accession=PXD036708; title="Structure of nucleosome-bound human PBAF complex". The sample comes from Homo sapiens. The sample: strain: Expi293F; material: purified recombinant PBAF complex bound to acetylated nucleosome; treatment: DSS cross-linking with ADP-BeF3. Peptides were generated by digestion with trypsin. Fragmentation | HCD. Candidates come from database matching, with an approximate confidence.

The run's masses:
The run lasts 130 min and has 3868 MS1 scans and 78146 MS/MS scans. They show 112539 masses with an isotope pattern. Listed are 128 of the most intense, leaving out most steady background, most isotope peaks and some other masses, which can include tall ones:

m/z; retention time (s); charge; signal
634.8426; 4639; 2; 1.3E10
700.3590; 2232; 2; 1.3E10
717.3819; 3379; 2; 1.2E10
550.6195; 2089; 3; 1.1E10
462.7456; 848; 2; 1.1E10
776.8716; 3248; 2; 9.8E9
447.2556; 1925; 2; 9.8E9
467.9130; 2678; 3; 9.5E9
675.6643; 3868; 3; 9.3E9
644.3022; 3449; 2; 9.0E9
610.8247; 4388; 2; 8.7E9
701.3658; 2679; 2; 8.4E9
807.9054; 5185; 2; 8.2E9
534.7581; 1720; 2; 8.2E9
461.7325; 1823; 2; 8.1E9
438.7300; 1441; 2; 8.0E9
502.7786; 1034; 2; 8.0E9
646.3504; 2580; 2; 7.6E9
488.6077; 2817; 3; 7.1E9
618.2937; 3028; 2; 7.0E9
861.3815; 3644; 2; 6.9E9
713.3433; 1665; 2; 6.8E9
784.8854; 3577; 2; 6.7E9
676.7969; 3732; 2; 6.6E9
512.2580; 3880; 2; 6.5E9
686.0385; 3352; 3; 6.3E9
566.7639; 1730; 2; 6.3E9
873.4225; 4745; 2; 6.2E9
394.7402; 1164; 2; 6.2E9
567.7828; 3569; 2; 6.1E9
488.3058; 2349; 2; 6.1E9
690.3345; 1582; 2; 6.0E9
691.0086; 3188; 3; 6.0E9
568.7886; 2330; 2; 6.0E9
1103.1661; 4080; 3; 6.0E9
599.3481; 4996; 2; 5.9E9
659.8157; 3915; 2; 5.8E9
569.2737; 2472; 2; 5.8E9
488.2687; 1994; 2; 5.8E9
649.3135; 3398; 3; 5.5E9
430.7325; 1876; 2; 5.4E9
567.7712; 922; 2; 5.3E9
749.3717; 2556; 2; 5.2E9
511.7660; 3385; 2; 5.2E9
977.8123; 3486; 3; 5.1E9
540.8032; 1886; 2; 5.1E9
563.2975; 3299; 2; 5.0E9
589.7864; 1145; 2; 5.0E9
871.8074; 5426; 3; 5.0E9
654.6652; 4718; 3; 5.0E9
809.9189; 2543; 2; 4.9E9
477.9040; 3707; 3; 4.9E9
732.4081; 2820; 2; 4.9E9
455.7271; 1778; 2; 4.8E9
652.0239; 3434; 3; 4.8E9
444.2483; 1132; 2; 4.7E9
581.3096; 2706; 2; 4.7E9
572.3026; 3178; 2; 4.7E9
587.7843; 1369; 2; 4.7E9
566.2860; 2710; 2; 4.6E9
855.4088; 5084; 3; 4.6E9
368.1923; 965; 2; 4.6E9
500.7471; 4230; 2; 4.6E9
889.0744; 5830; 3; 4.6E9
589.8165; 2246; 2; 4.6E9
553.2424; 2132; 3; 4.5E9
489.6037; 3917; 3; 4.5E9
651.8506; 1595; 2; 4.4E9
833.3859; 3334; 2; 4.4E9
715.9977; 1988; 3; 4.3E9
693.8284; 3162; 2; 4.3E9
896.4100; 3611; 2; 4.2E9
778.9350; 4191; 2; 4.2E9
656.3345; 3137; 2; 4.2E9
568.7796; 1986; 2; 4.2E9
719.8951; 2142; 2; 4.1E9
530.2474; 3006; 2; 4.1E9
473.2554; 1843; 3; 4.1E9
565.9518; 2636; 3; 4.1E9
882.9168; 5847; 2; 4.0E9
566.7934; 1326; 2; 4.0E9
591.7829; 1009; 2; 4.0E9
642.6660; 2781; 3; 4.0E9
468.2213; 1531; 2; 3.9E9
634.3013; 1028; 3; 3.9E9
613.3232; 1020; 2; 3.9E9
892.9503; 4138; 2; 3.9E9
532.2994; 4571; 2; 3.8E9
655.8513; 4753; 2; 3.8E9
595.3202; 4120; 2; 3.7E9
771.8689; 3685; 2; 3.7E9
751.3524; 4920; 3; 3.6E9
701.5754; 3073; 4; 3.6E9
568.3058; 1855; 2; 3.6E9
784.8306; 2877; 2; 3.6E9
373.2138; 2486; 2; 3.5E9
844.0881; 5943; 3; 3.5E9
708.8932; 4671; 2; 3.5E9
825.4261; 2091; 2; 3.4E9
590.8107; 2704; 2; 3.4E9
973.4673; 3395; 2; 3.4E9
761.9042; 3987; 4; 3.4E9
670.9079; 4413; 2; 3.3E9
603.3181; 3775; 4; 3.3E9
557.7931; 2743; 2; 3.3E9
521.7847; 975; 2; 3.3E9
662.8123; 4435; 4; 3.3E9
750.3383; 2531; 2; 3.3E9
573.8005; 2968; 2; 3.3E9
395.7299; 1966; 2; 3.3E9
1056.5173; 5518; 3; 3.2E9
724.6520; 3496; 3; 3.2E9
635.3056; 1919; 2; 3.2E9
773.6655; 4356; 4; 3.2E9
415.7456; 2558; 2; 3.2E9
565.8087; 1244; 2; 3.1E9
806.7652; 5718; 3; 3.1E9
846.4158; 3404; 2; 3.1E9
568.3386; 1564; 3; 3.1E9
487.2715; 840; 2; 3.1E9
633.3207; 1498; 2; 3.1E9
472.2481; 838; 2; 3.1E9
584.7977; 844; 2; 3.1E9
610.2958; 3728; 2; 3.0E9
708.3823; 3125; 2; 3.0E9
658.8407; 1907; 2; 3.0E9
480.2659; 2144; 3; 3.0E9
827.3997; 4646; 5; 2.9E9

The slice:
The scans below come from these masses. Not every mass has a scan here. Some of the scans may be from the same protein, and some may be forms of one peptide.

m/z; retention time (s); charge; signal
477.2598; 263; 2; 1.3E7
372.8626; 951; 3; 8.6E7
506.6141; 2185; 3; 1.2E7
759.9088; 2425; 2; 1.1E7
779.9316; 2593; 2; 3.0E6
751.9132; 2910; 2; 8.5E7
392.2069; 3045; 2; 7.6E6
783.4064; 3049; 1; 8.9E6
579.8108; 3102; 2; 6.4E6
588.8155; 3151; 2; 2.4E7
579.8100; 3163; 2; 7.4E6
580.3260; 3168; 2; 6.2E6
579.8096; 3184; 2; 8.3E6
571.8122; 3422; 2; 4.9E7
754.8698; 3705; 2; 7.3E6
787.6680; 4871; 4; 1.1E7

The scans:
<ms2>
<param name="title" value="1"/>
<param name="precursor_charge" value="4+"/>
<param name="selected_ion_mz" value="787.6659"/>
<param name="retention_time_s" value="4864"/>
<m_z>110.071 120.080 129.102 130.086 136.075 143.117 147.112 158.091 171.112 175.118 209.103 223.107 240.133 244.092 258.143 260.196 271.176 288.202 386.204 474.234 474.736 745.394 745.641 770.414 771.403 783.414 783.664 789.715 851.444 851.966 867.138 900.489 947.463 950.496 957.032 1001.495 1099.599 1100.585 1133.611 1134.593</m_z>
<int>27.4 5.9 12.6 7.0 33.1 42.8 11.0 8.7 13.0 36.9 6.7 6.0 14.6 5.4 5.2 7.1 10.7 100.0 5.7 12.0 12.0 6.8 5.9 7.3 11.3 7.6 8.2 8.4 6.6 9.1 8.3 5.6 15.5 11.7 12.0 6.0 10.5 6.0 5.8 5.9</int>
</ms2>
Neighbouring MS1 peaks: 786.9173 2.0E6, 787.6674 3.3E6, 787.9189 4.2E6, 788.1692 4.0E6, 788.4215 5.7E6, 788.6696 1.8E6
Likeliest peptide: GLQSYYAVAHAVTERVDKQSALMVNGVLK
Certainty: 0.90
From: SWI/SNF-related matrix-associated actin-dependent regulator of chromatin subfamily A member 4 (SMARCA4, P51532)
Ions assigned: y1 at 147.112, y2 at 260.196, y21^2 at 1133.611, y24^3 at 867.138, y26^3 at 950.496, b2 at 171.112, b4 at 386.204, y1-18 at 129.102, y1-17 at 130.086, a2 at 143.117, a3 at 271.176, precursor-17^4 at 783.414, imm. H at 110.071, imm. Y at 136.075, precursor-17^4+i at 783.664

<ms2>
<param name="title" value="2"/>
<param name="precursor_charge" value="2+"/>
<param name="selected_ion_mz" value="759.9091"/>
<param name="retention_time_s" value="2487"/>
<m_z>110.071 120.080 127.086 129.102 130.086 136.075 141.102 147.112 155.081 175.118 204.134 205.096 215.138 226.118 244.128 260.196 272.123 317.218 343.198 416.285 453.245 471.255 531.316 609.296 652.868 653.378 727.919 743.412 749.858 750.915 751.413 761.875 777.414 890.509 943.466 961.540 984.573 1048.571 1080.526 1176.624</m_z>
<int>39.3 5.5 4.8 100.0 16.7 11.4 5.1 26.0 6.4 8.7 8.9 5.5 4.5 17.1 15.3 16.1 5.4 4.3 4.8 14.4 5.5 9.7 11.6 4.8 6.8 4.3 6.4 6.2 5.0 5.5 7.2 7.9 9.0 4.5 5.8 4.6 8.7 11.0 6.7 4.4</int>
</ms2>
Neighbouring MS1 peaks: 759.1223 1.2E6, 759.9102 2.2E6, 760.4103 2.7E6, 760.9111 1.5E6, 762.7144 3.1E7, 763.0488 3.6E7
Likeliest peptide: VDKQSALM(ox)VN(deam)GVLK
Certainty: 0.99
From: SWI/SNF-related matrix-associated actin-dependent regulator of chromatin subfamily A member 4 (SMARCA4, P51532)
Ions assigned: y1 at 147.112, y2 at 260.196, y4 at 416.285, y5 at 531.316, y7 at 777.414, y8 at 890.509, y9 at 961.540, y10 at 1048.571, y11 at 1176.624, y12^2 at 652.868, b3 at 343.198, b4 at 471.255, y1-18 at 129.102, y1-17 at 130.086, y10-64 at 984.573, b4-18 at 453.245, precursor-64^2 at 727.919, precursor-18^2 at 750.915, int(VN(deam)G) at 272.123, precursor-18^2+i at 751.413

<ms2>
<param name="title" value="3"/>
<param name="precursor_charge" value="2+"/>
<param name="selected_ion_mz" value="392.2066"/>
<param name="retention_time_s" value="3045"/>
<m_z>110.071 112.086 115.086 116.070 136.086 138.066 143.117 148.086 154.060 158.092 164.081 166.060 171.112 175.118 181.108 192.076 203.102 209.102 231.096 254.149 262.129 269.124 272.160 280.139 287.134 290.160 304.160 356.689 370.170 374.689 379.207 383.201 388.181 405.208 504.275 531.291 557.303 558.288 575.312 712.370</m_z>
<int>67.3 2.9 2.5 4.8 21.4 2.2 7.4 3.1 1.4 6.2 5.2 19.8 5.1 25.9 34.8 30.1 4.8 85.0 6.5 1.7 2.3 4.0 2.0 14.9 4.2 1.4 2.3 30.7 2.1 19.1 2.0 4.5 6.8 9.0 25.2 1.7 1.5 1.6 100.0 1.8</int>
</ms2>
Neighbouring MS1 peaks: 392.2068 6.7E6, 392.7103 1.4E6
Likeliest peptide: AHAVTER
Certainty: 0.99
From: SWI/SNF-related matrix-associated actin-dependent regulator of chromatin subfamily A member 4 (SMARCA4, P51532)
Ions assigned: y1 at 175.118, y2 at 304.160, y3 at 405.208, y4 at 504.275, y5 at 575.312, y6 at 712.370, y6^2 at 356.689, b2 at 209.102, b3 at 280.139, b4 at 379.207, y1-17 at 158.092, y2-17 at 287.134, y3-17 at 388.181, y5-18 at 557.303, y5-17 at 558.288, b3-18 at 262.129, a2 at 181.108, precursor-18^2 at 383.201, int(AV-28) at 143.117, int(AV) at 171.112, int(TE-28) at 203.102, int(TE) at 231.096, int(AVT-18) at 254.149, int(AVT) at 272.160, imm. H at 110.071, imm. R-17 at 112.086

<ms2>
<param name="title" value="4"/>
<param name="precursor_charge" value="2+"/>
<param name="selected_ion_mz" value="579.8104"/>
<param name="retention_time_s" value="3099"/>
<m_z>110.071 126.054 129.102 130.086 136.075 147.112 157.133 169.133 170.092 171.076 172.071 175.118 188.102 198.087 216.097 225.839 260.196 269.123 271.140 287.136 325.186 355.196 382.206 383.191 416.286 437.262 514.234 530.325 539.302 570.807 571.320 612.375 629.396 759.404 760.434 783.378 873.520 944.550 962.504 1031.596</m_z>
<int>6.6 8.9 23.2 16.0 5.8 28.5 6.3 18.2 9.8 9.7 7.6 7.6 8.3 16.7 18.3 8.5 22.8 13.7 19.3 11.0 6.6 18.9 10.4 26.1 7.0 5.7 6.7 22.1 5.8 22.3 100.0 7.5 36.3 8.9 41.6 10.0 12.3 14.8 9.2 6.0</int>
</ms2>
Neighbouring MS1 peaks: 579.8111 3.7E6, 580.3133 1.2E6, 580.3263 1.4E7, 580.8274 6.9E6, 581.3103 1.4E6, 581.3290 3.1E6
Against scan 2, this peptide measures about 360.20 Da lighter. Shared peaks include scan 2's y1, y2 and y4. Shifted by that mass: that scan's y8 to 530.325 (y5 here).
Likeliest peptide: (pyro)-QSALM(ox)VNGVLK
Certainty: 0.99
From: SWI/SNF-related matrix-associated actin-dependent regulator of chromatin subfamily A member 4 (SMARCA4, P51532)
Ions assigned: y1 at 147.112, y2 at 260.196, y4 at 416.286, y5 at 530.325, y6 at 629.396, b4 at 383.191, y1-18 at 129.102, y1-17 at 130.086, y6-17 at 612.375, y7-17 at 759.404, a2 at 171.076, a4 at 355.196, precursor-18^2 at 570.807, int(VNG) at 271.140

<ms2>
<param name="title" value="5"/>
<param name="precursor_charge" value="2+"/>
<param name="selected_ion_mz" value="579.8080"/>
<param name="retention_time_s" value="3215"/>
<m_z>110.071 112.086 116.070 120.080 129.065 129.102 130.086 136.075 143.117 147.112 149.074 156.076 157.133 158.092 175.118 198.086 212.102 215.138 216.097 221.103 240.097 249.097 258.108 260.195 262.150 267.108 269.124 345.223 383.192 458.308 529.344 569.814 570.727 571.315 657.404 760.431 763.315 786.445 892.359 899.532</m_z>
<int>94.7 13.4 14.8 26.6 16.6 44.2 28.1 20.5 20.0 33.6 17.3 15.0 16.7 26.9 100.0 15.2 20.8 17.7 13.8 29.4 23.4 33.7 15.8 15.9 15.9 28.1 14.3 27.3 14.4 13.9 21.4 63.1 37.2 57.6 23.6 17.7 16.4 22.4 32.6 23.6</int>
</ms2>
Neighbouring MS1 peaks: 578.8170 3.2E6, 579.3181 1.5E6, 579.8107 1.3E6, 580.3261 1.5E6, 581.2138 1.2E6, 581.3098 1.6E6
Likeliest peptide: QSALM(ox)VN(-nh3)GVLK
Certainty: 0.35
From: SWI/SNF-related matrix-associated actin-dependent regulator of chromatin subfamily A member 4 (SMARCA4, P51532), if the peptide is right
Ions assigned: y1 at 147.112, y2 at 260.195, b2 at 216.097, y1-18 at 129.102, y1-17 at 130.086, b2-18 at 198.086, b3-18 at 269.124, b4-17 at 383.192

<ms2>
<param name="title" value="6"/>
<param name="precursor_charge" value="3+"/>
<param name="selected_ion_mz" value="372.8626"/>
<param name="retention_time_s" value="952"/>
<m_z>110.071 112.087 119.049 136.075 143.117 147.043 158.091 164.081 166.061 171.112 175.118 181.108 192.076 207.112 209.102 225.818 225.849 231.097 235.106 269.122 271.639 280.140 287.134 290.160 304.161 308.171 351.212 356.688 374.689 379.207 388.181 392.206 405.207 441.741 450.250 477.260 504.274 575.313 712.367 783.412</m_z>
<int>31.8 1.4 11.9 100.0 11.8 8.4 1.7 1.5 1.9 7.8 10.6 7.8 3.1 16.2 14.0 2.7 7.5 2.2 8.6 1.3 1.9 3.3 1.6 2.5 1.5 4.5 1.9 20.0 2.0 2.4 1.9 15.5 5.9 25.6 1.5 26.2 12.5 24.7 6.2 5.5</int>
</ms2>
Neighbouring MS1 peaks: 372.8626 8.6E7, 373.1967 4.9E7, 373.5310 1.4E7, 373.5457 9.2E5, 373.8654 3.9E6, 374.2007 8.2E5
Compared with scan 3, the neutral mass is about 333.17 Da heavier. Recurring here: that scan's y1, y2, y4 and y5. Shifted by that mass: that scan's b4 to 712.367 (b7 here).
Likeliest peptide: YAVAHAVTER
Certainty: 0.99
From: SWI/SNF-related matrix-associated actin-dependent regulator of chromatin subfamily A member 4 (SMARCA4, P51532)
Ions assigned: y1 at 175.118, y2 at 304.161, y4 at 504.274, y5 at 575.313, y7 at 783.412, y7^2 at 392.206, y8^2 at 441.741, y9^2 at 477.260, b2 at 235.106, b4 at 405.207, b5^2 at 271.639, b7 at 712.367, b7^2 at 356.688, y1-17 at 158.091, y2-17 at 287.134, y3-17 at 388.181, a2 at 207.112, int(AV-28) at 143.117, int(AV) at 171.112, int(AH-28) at 181.108, int(AH) at 209.102, int(TE) at 231.097, int(AHA) at 280.140, int(VAH) at 308.171, int(AVAH) at 379.207, imm. H at 110.071, imm. R-17 at 112.087, imm. Y at 136.075

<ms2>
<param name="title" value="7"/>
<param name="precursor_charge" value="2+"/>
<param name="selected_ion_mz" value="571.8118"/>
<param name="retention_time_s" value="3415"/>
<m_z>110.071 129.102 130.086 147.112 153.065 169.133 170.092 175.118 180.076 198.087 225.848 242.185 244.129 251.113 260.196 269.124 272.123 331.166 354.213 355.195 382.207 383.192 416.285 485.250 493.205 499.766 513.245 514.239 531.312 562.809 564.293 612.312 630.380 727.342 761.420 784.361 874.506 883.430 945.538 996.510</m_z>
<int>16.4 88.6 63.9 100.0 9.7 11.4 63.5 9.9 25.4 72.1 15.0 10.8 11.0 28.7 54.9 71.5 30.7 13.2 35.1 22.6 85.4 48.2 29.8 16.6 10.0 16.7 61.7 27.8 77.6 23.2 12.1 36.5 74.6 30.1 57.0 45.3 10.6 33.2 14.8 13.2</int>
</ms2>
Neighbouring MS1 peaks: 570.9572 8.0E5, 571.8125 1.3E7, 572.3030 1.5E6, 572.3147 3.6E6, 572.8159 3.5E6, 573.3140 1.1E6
Compared with scan 4, the neutral mass is about 16.00 Da lighter. Recurring here: that scan's b4, y1, y2 and y4.
Likeliest peptide: (pyro)-QSALMVNGVLK
Certainty: 0.99
From: SWI/SNF-related matrix-associated actin-dependent regulator of chromatin subfamily A member 4 (SMARCA4, P51532)
Ions assigned: y1 at 147.112, y2 at 260.196, y4 at 416.285, b4 at 383.192, b7 at 727.342, b8 at 784.361, b9 at 883.430, b10 at 996.510, y1-18 at 129.102, y1-17 at 130.086, y2-18 at 242.185, a4 at 355.195, precursor-18^2 at 562.809

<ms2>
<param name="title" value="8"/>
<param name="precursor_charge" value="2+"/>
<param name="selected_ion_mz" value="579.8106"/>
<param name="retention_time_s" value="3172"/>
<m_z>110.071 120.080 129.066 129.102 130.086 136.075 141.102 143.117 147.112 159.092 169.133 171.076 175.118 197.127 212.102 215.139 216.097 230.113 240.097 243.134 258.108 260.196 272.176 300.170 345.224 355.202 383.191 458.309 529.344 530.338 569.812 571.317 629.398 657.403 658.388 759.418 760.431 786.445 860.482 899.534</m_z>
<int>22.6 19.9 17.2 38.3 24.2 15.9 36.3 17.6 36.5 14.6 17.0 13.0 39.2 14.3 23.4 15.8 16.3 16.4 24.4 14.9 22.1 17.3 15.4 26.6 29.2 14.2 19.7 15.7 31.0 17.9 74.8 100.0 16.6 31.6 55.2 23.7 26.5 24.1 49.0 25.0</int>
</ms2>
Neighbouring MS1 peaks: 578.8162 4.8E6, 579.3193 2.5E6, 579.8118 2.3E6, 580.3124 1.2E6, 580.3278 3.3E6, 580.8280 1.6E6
Likeliest peptide: unknown

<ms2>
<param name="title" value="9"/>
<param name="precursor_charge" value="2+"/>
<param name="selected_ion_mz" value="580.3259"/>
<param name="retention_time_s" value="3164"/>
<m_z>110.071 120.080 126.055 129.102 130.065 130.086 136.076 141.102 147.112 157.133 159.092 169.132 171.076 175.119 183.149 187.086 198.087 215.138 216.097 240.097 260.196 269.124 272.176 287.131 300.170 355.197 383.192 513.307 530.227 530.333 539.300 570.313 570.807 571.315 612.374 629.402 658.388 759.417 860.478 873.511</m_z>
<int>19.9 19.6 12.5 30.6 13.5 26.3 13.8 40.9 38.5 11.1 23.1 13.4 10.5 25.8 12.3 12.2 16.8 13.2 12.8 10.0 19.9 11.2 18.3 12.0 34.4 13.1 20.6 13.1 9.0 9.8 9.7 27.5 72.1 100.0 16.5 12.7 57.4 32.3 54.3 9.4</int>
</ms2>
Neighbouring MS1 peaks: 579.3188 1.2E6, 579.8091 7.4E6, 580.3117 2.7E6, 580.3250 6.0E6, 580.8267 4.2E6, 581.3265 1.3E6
Compared with scan 4, this peptide measures about 1.03 Da heavier. The peaks in common include scan 4's y1, y2, y5 and y6.
Likeliest peptide: QSALMVNGVLK
Certainty: 0.99
From: SWI/SNF-related matrix-associated actin-dependent regulator of chromatin subfamily A member 4 (SMARCA4, P51532)
Ions assigned: y1 at 147.112, y2 at 260.196, y5 at 530.333, y6 at 629.402, y8 at 873.511, b2 at 216.097, b3 at 287.131, y1-18 at 129.102, y1-17 at 130.086, y5-17 at 513.307, y6-17 at 612.374, b2-18 at 198.087, b3-18 at 269.124, b4-17 at 383.192, precursor-18^2 at 571.315

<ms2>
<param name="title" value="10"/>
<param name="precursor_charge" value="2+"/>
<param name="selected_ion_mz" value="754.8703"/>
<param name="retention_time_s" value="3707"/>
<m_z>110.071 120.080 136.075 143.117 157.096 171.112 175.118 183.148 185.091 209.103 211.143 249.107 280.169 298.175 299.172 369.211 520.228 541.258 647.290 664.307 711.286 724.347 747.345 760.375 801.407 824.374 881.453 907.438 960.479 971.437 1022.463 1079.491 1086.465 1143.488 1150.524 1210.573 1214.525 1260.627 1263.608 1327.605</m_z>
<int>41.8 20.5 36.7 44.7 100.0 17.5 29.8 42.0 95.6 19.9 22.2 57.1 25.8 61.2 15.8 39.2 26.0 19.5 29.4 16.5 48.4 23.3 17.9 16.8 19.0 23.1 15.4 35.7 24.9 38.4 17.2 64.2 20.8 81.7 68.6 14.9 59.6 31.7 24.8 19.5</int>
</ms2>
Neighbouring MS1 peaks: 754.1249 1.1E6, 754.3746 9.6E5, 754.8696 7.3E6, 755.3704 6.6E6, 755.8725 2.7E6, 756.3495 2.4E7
Likeliest peptide: GLQSYYAVAHAVTE
Certainty: 0.45
From: SWI/SNF-related matrix-associated actin-dependent regulator of chromatin subfamily A member 4 (SMARCA4, P51532), if the peptide is right
Ions assigned: y2 at 249.107, y9 at 960.479, y11 at 1210.573, b2 at 171.112, b3 at 299.172, b12 at 1260.627, a2 at 143.117, imm. H at 110.071, imm. Y at 136.075

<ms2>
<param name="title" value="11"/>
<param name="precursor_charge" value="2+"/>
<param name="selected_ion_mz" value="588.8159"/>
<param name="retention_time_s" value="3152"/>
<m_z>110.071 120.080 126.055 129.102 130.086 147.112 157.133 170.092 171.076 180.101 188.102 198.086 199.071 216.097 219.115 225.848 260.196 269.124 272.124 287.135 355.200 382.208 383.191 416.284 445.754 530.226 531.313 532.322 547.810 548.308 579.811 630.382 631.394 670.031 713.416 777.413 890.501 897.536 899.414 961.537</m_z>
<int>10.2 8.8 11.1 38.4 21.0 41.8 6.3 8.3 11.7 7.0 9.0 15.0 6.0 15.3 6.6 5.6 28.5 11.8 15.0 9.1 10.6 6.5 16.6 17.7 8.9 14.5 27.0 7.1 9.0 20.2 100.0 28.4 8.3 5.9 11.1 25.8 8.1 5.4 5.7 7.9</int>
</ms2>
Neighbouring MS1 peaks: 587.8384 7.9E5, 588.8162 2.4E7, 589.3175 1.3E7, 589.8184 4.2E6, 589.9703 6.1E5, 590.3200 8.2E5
Relative to scan 2, the neutral mass is about 342.19 Da lighter. Recurring here: that scan's y1, y2, y4, y5, y7, y8 and y9.
Likeliest peptide: QSALM(ox)VN(deam)GVLK
Certainty: 0.99
From: SWI/SNF-related matrix-associated actin-dependent regulator of chromatin subfamily A member 4 (SMARCA4, P51532)
Ions assigned: y1 at 147.112, y2 at 260.196, y4 at 416.284, y5 at 531.313, y6 at 630.382, y7 at 777.413, y8 at 890.501, y8^2 at 445.754, y9 at 961.537, b2 at 216.097, b3 at 287.135, y1-18 at 129.102, y1-17 at 130.086, y7-64 at 713.416, y9-64 at 897.536, b2-18 at 198.086, b2-17 at 199.071, b3-18 at 269.124, b4-18 at 382.208, b4-17 at 383.191, b5-17 at 530.226, a2 at 188.102, precursor-18^2 at 579.811, int(VN(deam)G) at 272.124

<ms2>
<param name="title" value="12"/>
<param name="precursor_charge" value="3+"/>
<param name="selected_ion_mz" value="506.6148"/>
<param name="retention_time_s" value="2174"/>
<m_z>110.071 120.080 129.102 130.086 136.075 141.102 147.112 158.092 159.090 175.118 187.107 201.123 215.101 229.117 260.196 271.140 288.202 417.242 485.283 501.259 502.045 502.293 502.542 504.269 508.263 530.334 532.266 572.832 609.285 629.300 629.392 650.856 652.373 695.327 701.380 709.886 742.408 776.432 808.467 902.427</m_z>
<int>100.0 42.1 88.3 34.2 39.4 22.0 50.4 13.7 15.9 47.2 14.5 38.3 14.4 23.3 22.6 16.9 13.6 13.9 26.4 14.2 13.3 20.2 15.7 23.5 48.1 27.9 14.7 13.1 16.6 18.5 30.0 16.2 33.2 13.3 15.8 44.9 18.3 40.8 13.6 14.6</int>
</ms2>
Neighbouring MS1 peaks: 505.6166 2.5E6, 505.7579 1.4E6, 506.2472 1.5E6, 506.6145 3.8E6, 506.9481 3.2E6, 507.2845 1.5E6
Against scan 2, this peptide measures about 0.98 Da lighter. Shared peaks include that scan's y1 and y2. Moved by the same mass, divided by the ion's charge: that scan's y7 to 776.432, y12^2 to 652.373.
Likeliest peptide: VDKQSALM(ox)VNGVLK
Certainty: 0.99
From: SWI/SNF-related matrix-associated actin-dependent regulator of chromatin subfamily A member 4 (SMARCA4, P51532)
Ions assigned: y1 at 147.112, y2 at 260.196, y6 at 629.392, y7 at 776.432, y12^2 at 652.373, y13^2 at 709.886, b2 at 215.101, b7 at 742.408, y1-18 at 129.102, y1-17 at 130.086, a2 at 187.107, precursor-64^3 at 485.283, int(VNG) at 271.140

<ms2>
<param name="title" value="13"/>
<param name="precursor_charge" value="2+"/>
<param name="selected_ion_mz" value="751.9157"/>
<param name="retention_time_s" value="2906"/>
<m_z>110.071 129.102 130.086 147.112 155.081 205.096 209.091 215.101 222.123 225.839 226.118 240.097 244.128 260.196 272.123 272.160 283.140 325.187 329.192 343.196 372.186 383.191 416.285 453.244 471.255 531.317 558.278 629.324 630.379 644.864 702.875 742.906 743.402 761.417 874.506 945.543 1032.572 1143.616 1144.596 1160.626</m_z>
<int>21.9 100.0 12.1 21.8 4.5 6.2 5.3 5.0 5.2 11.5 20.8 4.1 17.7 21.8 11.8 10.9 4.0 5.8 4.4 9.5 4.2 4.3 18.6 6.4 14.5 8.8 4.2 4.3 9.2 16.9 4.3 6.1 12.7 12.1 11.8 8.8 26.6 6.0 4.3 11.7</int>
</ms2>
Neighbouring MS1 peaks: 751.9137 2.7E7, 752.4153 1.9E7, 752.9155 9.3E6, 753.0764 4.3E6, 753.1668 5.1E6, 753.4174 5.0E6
Against scan 2, the neutral mass is about 15.99 Da lighter. The peaks in common include that scan's b3, b4, y1, y2, y4 and y5. Shifted by that mass: scan 2's y7 to 761.417, y8 to 874.506, y9 to 945.543, y10 to 1032.572, y11 to 1160.626.
Likeliest peptide: VDKQSALMVN(deam)GVLK
Certainty: 0.99
From: SWI/SNF-related matrix-associated actin-dependent regulator of chromatin subfamily A member 4 (SMARCA4, P51532)
Ions assigned: y1 at 147.112, y2 at 260.196, y4 at 416.285, y5 at 531.317, y6 at 630.379, y7 at 761.417, y8 at 874.506, y9 at 945.543, y10 at 1032.572, y11 at 1160.626, y12^2 at 644.864, b2 at 215.101, b3 at 343.196, b4 at 471.255, b6 at 629.324, y1-18 at 129.102, y1-17 at 130.086, y11-17 at 1143.616, b3-18 at 325.187, b4-18 at 453.244, precursor-18^2 at 742.906, precursor-17^2 at 743.402, int(DK) at 244.128, int(VN(deam)G) at 272.123, int(SAL) at 272.160, int(DKQ) at 372.186

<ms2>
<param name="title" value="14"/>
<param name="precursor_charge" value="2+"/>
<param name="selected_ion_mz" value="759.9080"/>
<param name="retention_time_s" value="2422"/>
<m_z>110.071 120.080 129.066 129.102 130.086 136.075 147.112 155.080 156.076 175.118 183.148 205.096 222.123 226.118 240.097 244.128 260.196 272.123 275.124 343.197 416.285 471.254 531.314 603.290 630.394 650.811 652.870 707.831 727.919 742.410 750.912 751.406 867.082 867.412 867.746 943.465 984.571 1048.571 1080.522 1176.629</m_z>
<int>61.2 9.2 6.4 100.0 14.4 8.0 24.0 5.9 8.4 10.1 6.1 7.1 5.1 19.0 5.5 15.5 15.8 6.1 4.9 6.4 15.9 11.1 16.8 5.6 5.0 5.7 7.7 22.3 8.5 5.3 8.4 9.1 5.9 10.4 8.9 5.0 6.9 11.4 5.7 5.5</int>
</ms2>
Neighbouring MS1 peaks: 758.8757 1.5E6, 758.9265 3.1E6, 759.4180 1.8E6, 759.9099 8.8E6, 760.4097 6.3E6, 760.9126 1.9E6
The same precursor as scan 2. The peaks in common include that scan's b4, y1, y2, y4, y5, y10, y11 and y12^2.
Likeliest peptide: VDKQSALM(ox)VN(deam)GVLK
Certainty: 0.99
From: SWI/SNF-related matrix-associated actin-dependent regulator of chromatin subfamily A member 4 (SMARCA4, P51532)
Ions assigned: y1 at 147.112, y2 at 260.196, y4 at 416.285, y5 at 531.314, y10 at 1048.571, y11 at 1176.629, y12^2 at 652.870, b3 at 343.197, b4 at 471.254, b7 at 742.410, y1-18 at 129.102, y1-17 at 130.086, y10-64 at 984.571, precursor-64^2 at 727.919, precursor-18^2 at 750.912, precursor-17^2 at 751.406, int(VN(deam)G) at 272.123

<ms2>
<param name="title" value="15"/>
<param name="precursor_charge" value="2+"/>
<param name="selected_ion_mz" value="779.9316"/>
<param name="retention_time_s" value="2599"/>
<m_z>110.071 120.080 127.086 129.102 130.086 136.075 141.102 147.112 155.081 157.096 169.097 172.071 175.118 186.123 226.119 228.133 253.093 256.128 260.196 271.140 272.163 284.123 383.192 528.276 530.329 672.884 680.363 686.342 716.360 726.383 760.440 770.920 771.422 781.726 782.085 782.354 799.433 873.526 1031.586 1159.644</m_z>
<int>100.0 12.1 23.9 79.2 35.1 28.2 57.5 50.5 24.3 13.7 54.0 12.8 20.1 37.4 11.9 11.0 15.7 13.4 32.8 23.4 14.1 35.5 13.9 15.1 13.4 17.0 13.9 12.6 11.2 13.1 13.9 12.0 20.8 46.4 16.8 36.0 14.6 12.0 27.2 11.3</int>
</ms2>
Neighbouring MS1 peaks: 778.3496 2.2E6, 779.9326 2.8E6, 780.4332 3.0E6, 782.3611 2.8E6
Relative to scan 12, this peptide measures about 41.03 Da heavier. The peaks in common include that scan's y1 and y2. Moved by the same mass, divided by the ion's charge: scan 12's y12^2 to 672.884.
Likeliest peptide: VDK(cam)QSALMVNGVLK
Certainty: 0.65
Other candidates: (cam)-VDKQSALMVNGVLK [0.10]
From: SWI/SNF-related matrix-associated actin-dependent regulator of chromatin subfamily A member 4 (SMARCA4, P51532), if the peptide is right
Ions assigned, assuming the first: y1 at 147.112, y2 at 260.196, y5 at 530.329, y7 at 760.440, y8 at 873.526, y10 at 1031.586, y11 at 1159.644, y12^2 at 672.884, b4 at 528.276, b6 at 686.342, b7 at 799.433, y1-18 at 129.102, y1-17 at 130.086, b3-17 at 383.192, precursor-18^2 at 770.920, precursor-17^2 at 771.422, int(VNG) at 271.140

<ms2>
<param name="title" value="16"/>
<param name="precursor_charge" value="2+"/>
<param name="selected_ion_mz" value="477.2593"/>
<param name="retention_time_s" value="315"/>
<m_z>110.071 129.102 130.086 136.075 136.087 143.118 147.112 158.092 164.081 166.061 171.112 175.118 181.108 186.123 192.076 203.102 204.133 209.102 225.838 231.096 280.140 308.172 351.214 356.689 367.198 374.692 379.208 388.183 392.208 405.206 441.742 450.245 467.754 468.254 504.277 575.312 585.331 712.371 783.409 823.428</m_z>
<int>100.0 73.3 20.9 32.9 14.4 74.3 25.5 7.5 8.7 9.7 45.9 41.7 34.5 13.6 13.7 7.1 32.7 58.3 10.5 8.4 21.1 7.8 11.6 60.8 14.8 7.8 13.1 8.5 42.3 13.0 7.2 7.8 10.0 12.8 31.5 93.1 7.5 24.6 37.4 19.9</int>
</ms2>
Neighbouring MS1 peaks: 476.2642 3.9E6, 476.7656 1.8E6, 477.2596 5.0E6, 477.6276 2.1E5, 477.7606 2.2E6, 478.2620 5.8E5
Compared with scan 6, the neutral mass is about 163.06 Da lighter. The peaks in common include that scan's y1, y4, y5, y7, y7^2 and y8^2.
Likeliest peptide: AVAHAVTER
Certainty: 0.99
From: SWI/SNF-related matrix-associated actin-dependent regulator of chromatin subfamily A member 4 (SMARCA4, P51532)
Ions assigned: y1 at 175.118, y3 at 405.206, y4 at 504.277, y5 at 575.312, y6 at 712.371, y6^2 at 356.689, y7 at 783.409, y7^2 at 392.208, y8^2 at 441.742, b2 at 171.112, b4 at 379.208, b5 at 450.245, y1-17 at 158.092, y3-17 at 388.183, a2 at 143.118, a4 at 351.214, precursor-18^2 at 468.254, int(AH-28) at 181.108, int(TE-28) at 203.102, int(AH) at 209.102, int(TE) at 231.096, int(AHA) at 280.140, int(VAH) at 308.172, imm. H at 110.071

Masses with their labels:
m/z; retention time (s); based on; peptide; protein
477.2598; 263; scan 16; AVAHAVTER; SMARCA4
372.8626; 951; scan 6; YAVAHAVTER; SMARCA4
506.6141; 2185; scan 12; VDKQSALM(ox)VNGVLK; SMARCA4
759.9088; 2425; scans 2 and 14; VDKQSALM(ox)VN(deam)GVLK; SMARCA4
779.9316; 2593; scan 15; VDK(cam)QSALMVNGVLK (uncertain); SMARCA4, if the peptide is right
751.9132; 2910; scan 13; VDKQSALMVN(deam)GVLK; SMARCA4
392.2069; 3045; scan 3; AHAVTER; SMARCA4
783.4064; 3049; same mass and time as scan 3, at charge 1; AHAVTER; SMARCA4
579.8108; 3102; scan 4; (pyro)-QSALM(ox)VNGVLK; SMARCA4
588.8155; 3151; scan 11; QSALM(ox)VN(deam)GVLK; SMARCA4
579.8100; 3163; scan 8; no label; -
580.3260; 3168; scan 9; QSALMVNGVLK; SMARCA4
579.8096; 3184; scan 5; QSALM(ox)VN(-nh3)GVLK (only a guess); SMARCA4, if the peptide is right
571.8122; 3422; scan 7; (pyro)-QSALMVNGVLK; SMARCA4
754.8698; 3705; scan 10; GLQSYYAVAHAVTE (only a guess); SMARCA4, if the peptide is right
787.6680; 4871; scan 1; GLQSYYAVAHAVTERVDKQSALMVNGVLK; SMARCA4

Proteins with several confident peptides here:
- Scans 1, 2, 3, 4, 6, 7, 9, 11, 12, 13, 14 and 16: 6 peptides of SWI/SNF-related matrix-associated actin-dependent regulator of chromatin subfamily A member 4 (SMARCA4, P51532). These scans cover residues 727-755 of its 1647 residues. Scans 5, 10 and 15 may belong here too.